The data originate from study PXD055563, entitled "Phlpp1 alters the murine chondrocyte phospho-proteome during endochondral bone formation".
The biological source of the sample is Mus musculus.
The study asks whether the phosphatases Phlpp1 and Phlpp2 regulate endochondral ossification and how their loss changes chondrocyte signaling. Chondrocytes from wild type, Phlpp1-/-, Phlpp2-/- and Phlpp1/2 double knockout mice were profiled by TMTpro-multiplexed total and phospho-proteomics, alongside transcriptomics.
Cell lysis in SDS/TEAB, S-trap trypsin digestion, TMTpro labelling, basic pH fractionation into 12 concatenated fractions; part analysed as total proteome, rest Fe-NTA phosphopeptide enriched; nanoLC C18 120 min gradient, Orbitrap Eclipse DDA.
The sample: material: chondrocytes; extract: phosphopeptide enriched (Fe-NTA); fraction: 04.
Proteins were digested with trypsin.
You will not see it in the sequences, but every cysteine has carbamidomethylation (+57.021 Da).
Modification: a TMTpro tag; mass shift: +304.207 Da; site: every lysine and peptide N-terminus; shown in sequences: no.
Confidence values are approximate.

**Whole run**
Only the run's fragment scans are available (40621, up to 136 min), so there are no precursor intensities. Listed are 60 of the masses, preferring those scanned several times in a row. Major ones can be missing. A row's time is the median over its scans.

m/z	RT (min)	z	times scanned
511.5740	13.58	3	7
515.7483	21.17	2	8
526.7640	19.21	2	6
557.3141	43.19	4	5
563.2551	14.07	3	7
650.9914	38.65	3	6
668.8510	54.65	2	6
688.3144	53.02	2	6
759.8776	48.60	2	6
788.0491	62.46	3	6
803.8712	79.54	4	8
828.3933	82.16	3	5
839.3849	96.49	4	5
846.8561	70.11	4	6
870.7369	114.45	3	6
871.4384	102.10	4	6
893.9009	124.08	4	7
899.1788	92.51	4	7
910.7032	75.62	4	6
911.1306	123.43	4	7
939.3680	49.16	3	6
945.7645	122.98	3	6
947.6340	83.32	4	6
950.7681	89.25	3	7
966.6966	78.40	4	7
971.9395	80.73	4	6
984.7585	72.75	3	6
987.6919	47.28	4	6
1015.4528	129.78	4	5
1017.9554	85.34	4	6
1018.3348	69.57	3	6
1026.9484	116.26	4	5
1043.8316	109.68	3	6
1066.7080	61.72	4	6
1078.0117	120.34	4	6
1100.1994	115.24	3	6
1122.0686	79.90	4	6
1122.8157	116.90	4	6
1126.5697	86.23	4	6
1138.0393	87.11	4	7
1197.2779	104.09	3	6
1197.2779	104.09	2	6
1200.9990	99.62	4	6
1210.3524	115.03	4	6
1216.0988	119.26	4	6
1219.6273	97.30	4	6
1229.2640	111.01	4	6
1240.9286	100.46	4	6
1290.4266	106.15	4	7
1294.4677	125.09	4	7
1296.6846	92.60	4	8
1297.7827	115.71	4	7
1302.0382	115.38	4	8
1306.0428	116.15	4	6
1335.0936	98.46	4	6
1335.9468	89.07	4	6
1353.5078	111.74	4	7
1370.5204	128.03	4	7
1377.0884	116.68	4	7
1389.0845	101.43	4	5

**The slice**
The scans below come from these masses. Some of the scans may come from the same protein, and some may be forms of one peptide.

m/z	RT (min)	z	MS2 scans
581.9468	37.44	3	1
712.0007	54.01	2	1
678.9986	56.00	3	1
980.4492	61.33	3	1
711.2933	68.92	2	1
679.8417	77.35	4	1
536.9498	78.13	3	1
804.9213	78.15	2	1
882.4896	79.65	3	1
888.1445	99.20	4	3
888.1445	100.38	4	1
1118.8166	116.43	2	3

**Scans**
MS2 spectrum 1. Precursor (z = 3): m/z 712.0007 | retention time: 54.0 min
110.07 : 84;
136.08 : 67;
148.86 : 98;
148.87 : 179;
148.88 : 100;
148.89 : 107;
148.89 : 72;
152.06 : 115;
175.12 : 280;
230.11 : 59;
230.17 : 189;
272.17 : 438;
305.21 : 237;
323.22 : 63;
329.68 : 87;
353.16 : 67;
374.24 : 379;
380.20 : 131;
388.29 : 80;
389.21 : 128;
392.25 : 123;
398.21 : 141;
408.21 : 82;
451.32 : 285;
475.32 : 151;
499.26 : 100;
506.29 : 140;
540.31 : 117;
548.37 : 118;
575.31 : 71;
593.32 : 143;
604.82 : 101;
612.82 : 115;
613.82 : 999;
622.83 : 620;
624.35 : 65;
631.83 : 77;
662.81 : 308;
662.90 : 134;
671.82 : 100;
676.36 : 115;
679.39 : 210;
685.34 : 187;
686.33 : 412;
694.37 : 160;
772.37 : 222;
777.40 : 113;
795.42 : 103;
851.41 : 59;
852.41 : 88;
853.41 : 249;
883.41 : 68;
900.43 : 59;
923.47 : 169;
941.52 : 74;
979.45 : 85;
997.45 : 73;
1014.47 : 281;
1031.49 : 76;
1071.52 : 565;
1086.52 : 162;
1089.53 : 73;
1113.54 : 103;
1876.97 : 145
Peptide call: SNSTTQVNQSWTGS(+79.97)PR
Confidence in the match: high
Alternatives: SNSTTQVNQSWT(+79.97)GSPR, very low
The site of the modification is ambiguous.
Annotation (first sequence):
y1 175.12
y2 272.17
intact tag 305.21
b1 392.25
y4-H3PO4 398.21
y5-H3PO4 499.26
b2 506.29
b3-H2O 575.31
b3 593.32
b4-H2O 676.36
y6-H3PO4 685.34
b4 694.37
y7-H3PO4 772.37
b5-H2O 777.40
b5 795.42
y8-H3PO4 900.43
b6 923.47
y9-H3PO4 1014.47
y10-H3PO4 1113.54

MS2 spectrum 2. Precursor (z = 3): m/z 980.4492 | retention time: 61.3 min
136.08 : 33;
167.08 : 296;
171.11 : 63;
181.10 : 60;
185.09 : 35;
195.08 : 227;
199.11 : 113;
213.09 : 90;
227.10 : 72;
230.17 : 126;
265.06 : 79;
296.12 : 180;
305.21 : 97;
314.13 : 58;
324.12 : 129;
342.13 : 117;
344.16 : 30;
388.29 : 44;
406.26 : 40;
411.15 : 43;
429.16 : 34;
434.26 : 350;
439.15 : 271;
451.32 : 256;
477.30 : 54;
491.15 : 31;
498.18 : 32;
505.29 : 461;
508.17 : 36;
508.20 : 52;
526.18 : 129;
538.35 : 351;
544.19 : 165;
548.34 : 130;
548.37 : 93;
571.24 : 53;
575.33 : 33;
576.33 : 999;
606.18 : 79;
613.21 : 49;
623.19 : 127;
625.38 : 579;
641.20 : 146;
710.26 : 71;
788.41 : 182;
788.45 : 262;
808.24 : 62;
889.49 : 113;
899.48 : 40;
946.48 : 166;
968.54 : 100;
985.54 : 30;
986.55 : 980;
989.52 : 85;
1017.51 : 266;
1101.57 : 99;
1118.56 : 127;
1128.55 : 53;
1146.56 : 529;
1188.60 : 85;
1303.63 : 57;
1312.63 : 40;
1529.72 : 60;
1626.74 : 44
Peptide call: EAAPDTGAEPS(+79.97)PEDSDPTYSSK
Confidence in the match: very high
Annotation:
imm(Y) 136.08
PT-CO internal 171.11
PT-H2O internal 181.10
PD-CO internal 185.09
PT internal 199.11
PD internal 213.09
EP internal 227.10
PS(+79.97) internal 265.06
PDT-H2O internal 296.12
intact tag 305.21
PDT internal 314.13
PED-H2O internal 324.12
PED internal 342.13
a1 406.26
PEDS internal 429.16
b1 434.26
y1 451.32
a2 477.30
EPS(+79.97)P internal 491.15
b2 505.29
y2 538.35
PEDSD internal 544.19
a3 548.34
PDTGAE internal 571.24
b3 576.33
PS(+79.97)PED internal 606.18
y3 625.38
b5 788.41
y4 788.45
y5 889.49
b7 946.48
y6-H2O 968.54
y6 986.55
a8 989.52
b8 1017.51
y7 1101.57
a9 1118.56
b9-H2O 1128.55
b9 1146.56
y8 1188.60
y9 1303.63
b11-H3PO4 1312.63
y11 1529.72

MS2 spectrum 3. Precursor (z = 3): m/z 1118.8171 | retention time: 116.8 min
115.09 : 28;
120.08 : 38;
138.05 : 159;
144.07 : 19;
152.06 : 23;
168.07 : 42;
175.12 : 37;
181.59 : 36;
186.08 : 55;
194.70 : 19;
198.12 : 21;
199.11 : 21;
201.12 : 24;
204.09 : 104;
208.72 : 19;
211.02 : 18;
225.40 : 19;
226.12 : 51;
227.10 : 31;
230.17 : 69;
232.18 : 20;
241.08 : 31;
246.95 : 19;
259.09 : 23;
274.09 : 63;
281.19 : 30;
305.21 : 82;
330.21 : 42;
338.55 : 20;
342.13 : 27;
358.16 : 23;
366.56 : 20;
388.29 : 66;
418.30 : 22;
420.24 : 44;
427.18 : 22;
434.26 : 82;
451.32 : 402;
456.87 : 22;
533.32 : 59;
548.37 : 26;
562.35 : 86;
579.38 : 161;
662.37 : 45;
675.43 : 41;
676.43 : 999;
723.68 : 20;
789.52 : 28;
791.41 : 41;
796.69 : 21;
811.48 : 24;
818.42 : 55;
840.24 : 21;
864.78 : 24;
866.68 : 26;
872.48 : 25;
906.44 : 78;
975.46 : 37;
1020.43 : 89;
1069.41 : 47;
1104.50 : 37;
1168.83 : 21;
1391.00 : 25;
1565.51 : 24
Peptide call: no reliable match

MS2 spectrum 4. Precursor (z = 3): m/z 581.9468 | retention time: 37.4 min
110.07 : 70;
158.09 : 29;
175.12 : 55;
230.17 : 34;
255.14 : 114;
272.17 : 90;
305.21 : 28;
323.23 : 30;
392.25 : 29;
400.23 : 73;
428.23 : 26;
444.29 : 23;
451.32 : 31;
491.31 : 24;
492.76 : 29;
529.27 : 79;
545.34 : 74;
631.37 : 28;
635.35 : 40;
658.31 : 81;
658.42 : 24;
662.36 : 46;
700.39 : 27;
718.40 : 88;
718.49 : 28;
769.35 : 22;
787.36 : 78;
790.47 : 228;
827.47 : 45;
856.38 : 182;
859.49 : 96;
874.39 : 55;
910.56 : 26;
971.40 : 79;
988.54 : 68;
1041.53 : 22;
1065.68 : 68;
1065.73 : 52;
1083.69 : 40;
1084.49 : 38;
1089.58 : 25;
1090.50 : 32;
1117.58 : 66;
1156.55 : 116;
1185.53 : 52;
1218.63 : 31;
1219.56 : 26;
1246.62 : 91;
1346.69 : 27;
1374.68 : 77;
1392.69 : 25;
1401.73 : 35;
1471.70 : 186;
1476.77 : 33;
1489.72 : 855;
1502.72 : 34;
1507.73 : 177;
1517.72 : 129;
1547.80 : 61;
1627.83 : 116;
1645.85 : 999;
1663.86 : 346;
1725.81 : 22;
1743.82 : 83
Peptide call: RTLDS(+79.97)EEEQPR
Confidence in the match: very high
Annotation:
y1-NH3 158.09
y1 175.12
y2-NH3 255.14
y2 272.17
intact tag 305.21
y3 400.23
y4 529.27
b2-NH3 545.34
y5 658.31
b3-NH3 658.42
y6-H2O 769.35
y6 787.36
b4 790.47
y7-H3PO4 856.38
b5-H3PO4 859.49
y8-H3PO4 971.40
b6-H3PO4 988.54
y9-H3PO4 1084.49
b7-H3PO4 1117.58
y10-H3PO4 1185.53
b8-H3PO4 1246.62
b9-H3PO4 1374.68
parent 1743.82

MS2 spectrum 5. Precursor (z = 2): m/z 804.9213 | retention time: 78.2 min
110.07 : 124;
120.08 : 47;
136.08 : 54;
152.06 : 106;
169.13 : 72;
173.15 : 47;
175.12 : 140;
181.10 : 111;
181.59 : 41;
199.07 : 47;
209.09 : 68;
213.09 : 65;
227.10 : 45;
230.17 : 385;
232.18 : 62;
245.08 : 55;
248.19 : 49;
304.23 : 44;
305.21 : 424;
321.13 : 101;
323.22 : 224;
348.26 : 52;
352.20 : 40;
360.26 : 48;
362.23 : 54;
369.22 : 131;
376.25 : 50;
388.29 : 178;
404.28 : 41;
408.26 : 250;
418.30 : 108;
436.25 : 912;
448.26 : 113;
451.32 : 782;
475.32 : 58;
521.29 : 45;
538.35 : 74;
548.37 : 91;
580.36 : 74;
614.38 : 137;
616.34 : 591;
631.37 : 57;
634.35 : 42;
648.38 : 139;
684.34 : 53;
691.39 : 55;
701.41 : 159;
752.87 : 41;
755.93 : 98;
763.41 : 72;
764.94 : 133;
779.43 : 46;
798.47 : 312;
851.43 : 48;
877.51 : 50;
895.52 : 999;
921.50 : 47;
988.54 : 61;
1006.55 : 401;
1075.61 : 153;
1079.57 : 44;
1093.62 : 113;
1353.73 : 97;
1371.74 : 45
Peptide call: MPT(+79.97)PPSYK
Confidence in the match: very high
Annotation:
imm(Y) 136.08
intact tag 305.21
a1 408.26
b1 436.25
y5++ 448.26
y1 451.32
y2 614.38
b3-H3PO4 616.34
y3 701.41
parent-H3PO4++ 755.93
y4 798.47
y5-H2O 877.51
y5 895.52
y7-H3PO4 1075.61

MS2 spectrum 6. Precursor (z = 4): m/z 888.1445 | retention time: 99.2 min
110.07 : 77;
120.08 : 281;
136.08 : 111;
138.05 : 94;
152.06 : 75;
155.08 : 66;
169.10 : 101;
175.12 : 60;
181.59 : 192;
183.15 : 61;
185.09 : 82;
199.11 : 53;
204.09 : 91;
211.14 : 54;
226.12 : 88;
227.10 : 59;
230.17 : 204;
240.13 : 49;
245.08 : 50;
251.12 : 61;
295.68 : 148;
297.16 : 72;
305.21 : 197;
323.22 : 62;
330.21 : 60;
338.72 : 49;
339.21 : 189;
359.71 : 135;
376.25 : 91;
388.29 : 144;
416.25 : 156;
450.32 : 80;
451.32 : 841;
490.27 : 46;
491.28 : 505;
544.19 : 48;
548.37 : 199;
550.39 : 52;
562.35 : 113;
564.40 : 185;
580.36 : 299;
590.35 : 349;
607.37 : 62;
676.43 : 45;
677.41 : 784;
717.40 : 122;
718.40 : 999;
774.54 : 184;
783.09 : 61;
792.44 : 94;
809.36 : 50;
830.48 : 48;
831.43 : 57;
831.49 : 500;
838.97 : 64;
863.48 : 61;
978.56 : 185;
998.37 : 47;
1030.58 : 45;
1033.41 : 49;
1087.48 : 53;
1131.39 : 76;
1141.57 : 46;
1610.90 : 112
Peptide call: ADVQLFMADDAYS(+79.97)HHS(+79.97)GVDYADPEK
Confidence in the match: low
Alternatives: ADVQLFMADDAY(+79.97)S(+79.97)HHSGVDYADPEK, very low; ADVQLFMADDAY(+79.97)SHHS(+79.97)GVDYADPEK, very low
The site of the modification is ambiguous.
Annotation (first sequence):
imm(H) 110.07
imm(F) 120.08
imm(Y) 136.08
PE-CO internal 199.11
PE internal 227.10
intact tag 305.21
y3-H2O++ 330.21
y3++ 339.21
b1 376.25
y1 451.32
b2 491.28
a3 562.35
y2 580.36
b3 590.35
y3 677.41
b4 718.40
y4 792.44
b5 831.49
y5 863.48
b6 978.56
y7 1141.57

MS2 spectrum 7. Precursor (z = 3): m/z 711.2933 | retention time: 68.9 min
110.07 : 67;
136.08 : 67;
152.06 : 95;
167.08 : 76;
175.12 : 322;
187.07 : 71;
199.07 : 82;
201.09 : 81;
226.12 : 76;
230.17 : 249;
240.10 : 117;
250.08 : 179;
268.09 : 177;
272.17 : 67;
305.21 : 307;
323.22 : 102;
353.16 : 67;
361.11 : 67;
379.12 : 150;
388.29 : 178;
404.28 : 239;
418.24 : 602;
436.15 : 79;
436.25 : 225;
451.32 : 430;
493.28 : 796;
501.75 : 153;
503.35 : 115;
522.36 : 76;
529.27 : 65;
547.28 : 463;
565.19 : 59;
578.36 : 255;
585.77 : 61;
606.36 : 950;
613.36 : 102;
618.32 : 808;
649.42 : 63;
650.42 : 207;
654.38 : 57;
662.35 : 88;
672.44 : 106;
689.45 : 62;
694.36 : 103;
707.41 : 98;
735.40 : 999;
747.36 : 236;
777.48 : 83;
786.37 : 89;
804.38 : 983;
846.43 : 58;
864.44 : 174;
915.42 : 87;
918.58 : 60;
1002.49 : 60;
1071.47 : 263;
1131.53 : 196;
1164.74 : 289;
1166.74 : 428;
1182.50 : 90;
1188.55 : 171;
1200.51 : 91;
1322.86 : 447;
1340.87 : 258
Peptide call: MGLEES(+79.97)S(+79.97)EGEAEGSVR via the M+1 peak
Confidence in the match: very high
Annotation:
y1 175.12
EG internal 187.07
EA internal 201.09
intact tag 305.21
y4 418.24
b1 436.25
b2 493.28
y5-H2O 529.27
y5 547.28
a3 578.36
b3 606.36
y6 618.32
a4 707.41
b4 735.40
y7 747.36
y8-H2O 786.37
y8 804.38
b5-H2O 846.43
b5 864.44
y9-H2O 915.42

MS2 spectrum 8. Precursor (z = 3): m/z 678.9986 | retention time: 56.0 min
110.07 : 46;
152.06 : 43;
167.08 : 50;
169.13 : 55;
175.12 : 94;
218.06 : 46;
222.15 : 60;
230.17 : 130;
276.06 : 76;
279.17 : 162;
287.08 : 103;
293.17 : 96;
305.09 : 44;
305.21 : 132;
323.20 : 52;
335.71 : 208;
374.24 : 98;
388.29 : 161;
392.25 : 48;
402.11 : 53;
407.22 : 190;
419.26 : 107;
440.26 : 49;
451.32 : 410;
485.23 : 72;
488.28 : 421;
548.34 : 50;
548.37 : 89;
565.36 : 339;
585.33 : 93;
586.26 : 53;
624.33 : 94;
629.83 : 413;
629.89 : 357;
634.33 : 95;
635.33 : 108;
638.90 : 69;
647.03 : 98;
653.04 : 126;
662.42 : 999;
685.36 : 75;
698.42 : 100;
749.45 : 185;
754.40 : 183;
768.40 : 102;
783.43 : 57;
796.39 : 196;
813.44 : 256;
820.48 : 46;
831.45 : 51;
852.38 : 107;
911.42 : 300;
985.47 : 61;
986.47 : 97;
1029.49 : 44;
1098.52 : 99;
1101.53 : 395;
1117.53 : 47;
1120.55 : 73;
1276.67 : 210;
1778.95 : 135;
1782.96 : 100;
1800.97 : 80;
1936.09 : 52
Peptide call: NS(+79.97)PLDCGSASPNK
Confidence in the match: very high
Annotation:
CG internal 218.06
DC internal 276.06
CGS-H2O internal 287.08
CGS internal 305.09
intact tag 305.21
y3-NH3++ 323.20
b1 419.26
y1 451.32
b2-H3PO4 488.28
y2-NH3 548.34
y2 565.36
b3-H3PO4 585.33
b2 586.26
y3 662.42
b4-H3PO4 698.42
y4 749.45
a4 768.40
b4 796.39
b5-H3PO4 813.44
y5 820.48
b5 911.42
b8-H3PO4 1117.53

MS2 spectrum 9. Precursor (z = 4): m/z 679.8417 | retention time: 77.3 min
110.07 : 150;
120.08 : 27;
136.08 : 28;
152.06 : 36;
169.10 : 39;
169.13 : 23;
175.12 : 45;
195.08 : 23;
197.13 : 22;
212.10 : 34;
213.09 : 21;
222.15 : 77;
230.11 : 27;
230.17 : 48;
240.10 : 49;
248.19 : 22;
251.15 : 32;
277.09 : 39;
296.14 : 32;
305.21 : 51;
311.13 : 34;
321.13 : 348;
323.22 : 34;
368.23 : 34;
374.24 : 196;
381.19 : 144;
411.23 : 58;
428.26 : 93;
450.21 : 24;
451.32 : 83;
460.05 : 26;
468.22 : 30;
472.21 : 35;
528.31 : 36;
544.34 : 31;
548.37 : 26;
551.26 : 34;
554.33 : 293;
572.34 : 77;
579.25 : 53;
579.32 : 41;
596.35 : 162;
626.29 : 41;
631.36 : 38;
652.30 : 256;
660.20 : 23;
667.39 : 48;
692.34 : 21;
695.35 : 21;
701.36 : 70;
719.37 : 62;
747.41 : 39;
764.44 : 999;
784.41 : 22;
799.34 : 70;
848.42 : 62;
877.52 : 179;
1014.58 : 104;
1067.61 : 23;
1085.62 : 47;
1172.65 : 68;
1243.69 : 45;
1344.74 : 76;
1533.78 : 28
Peptide call: S(+79.97)PTM(+15.99)EQAVQTASAHLPAPAPVGR
Confidence in the match: very high
Annotation:
imm(H) 110.07
PA internal 169.10
PV-CO internal 169.13
y1 175.12
PV internal 197.13
QT-H2O internal 212.10
QT internal 230.11
HL internal 251.15
M(+15.99)E internal 277.09
SAH internal 296.14
intact tag 305.21
y4-NH3 411.23
y4 428.26
b1 472.21
b2-H2O 551.26
b3-H3PO4 572.34
y6-NH3 579.32
y6 596.35
b3-H2O 652.30
y7 667.39
b4-H3PO4 719.37
y8-NH3 747.41
y8 764.44
b4-H2O 799.34
b5-H3PO4 848.42
y9 877.52
y10 1014.58
y11 1085.62
y12 1172.65
y13 1243.69
y14 1344.74

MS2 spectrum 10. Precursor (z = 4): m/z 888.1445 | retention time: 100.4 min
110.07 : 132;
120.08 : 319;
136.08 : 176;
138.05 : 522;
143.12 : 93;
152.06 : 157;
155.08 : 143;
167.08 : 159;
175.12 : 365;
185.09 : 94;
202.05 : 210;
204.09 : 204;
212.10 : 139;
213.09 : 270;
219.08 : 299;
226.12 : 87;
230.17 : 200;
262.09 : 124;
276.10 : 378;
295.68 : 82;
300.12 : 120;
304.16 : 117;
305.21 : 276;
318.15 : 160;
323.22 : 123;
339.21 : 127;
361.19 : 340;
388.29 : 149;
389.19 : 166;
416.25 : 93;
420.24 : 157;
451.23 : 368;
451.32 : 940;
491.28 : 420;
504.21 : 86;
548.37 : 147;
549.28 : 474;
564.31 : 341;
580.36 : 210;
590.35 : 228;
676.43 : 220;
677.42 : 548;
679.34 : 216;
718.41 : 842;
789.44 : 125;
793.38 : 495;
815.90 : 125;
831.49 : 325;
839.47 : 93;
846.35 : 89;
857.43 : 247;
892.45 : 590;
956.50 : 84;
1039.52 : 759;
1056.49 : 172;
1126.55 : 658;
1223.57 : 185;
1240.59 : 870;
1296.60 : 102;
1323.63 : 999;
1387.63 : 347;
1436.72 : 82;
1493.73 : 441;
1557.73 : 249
Peptide call: ADVQLFMADDAYSHHS(+79.97)GVDY(+79.97)ADPEK
Confidence in the match: very low
Alternatives: ADVQLFMADDAY(+79.97)SHHSGVDY(+79.97)ADPEK, very low; ADVQLFMADDAYS(+79.97)HHSGVDY(+79.97)ADPEK, very low; ADVQLFMADDAYS(+79.97)HHS(+79.97)GVDYADPEK, very low
The site of the modification is ambiguous.
Annotation (first sequence):
imm(H) 110.07
imm(F) 120.08
imm(Y) 136.08
intact tag 305.21
y3++ 339.21
y1 451.32
b2 491.28
y2 580.36
b3 590.35
y3 677.42
b4 718.41
b5 831.49

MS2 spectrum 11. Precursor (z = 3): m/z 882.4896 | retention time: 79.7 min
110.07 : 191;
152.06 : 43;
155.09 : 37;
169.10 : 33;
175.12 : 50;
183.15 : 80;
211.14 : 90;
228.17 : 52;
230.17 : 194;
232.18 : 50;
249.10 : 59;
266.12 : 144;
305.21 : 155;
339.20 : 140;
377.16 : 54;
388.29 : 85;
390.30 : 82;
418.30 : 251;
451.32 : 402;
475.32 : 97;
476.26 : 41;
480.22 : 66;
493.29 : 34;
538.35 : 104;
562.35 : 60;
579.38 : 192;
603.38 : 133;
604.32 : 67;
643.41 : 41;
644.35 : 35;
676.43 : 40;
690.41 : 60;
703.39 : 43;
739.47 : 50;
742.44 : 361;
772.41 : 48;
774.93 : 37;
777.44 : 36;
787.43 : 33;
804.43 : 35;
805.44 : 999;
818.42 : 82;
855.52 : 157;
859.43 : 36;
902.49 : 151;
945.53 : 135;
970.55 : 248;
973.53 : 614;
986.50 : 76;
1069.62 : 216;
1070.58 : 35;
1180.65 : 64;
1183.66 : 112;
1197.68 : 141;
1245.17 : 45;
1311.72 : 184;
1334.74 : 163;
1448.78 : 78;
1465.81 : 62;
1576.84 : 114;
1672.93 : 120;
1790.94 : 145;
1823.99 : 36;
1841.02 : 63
Peptide call: LGQSDPAPLQHQVDIYQK
Confidence in the match: very high
Annotation:
imm(H) 110.07
PA internal 169.10
PL-CO internal 183.15
PL internal 211.14
QH internal 266.12
intact tag 305.21
PLQ internal 339.20
a1 390.30
b1 418.30
y1 451.32
b2 475.32
PLQH internal 476.26
HQVD internal 480.22
y2-NH3 562.35
y2 579.38
b3 603.38
PLQHQ internal 604.32
PAPLQH internal 644.35
b4 690.41
PLQHQV internal 703.39
y3 742.44
a5 777.44
b5-H2O 787.43
b5 805.44
y4 855.52
b6 902.49
a7 945.53
y5 970.55
b7 973.53
y6 1069.62
b8 1070.58
y7-NH3 1180.65
b9 1183.66
y7 1197.68
b10 1311.72
y8 1334.74
b11 1448.78
b12 1576.84
y11 1672.93
b14 1790.94
y13-NH3 1823.99
y13 1841.02

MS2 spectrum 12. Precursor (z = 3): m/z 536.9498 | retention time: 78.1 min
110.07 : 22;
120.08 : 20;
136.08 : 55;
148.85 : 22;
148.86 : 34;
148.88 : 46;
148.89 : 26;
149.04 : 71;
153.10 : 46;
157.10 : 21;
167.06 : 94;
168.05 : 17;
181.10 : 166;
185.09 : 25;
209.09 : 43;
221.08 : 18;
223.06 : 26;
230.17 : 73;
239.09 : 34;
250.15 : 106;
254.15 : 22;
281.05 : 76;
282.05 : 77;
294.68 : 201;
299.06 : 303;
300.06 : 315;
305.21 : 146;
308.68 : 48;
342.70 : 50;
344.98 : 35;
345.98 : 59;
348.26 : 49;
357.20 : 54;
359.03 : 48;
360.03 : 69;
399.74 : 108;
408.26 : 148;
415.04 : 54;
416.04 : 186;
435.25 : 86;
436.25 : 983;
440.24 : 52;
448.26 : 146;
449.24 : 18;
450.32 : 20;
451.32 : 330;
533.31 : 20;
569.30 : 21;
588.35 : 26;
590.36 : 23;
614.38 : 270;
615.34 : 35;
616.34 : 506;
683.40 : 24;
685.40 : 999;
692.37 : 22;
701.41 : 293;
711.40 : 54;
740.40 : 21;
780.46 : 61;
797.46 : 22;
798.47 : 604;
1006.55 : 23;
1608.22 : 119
The same neutral mass as scan 5, in a different charge state and at about the same time. The peaks in common include that scan's b1, y1, y2, y3, y4 and y5++.
Peptide call: MPT(+79.97)PPSYK
Confidence in the match: very high
Annotation:
imm(Y) 136.08
PS-CO internal 157.10
PS internal 185.09
intact tag 305.21
y4++ 399.74
a1 408.26
b1 436.25
y5++ 448.26
y1 451.32
b2 533.31
y2 614.38
b3-H3PO4 616.34
y3-H2O 683.40
y3 701.41
y4-H2O 780.46
y4 798.47

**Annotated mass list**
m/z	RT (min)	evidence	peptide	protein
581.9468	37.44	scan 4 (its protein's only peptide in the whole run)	RTLDS(+79.97)EEEQPR	Hirip3 (rests on one peptide)
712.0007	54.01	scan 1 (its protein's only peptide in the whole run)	SNSTTQVNQSWTGS(+79.97)PR (site uncertain)	Cep131 (rests on one peptide)
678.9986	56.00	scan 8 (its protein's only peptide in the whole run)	NS(+79.97)PLDCGSASPNK	Ankrd17 (rests on one peptide)
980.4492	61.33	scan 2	EAAPDTGAEPS(+79.97)PEDSDPTYSSK	Ccar2
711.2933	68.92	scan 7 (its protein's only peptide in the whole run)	MGLEES(+79.97)S(+79.97)EGEAEGSVR via the M+1 peak	Hirip3 (rests on one peptide)
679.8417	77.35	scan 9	S(+79.97)PTM(+15.99)EQAVQTASAHLPAPAPVGR	Lsm14a
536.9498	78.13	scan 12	MPT(+79.97)PPSYK	Tkt
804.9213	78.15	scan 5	MPT(+79.97)PPSYK	Tkt
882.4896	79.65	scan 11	LGQSDPAPLQHQVDIYQK	Tkt
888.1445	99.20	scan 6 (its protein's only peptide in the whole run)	ADVQLFMADDAYS(+79.97)HHS(+79.97)GVDYADPEK (site uncertain)	Cav2 (rests on one peptide)
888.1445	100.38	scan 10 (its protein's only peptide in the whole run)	ADVQLFMADDAYSHHS(+79.97)GVDY(+79.97)ADPEK (only a guess)	Cav2, if the peptide is right (rests on one peptide)
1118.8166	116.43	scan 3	unknown	-

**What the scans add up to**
- Scans 4 and 7: 2 peptides of HIRA-interacting protein 3 (Hirip3, Q8BLH7). These scans cover residues 147-162 and 571-581 of its 601 residues.
- Scans 5, 11 and 12: 2 peptides of Transketolase (Tkt, P40142). These scans cover residues 187-204 and 303-310 of its 623 residues.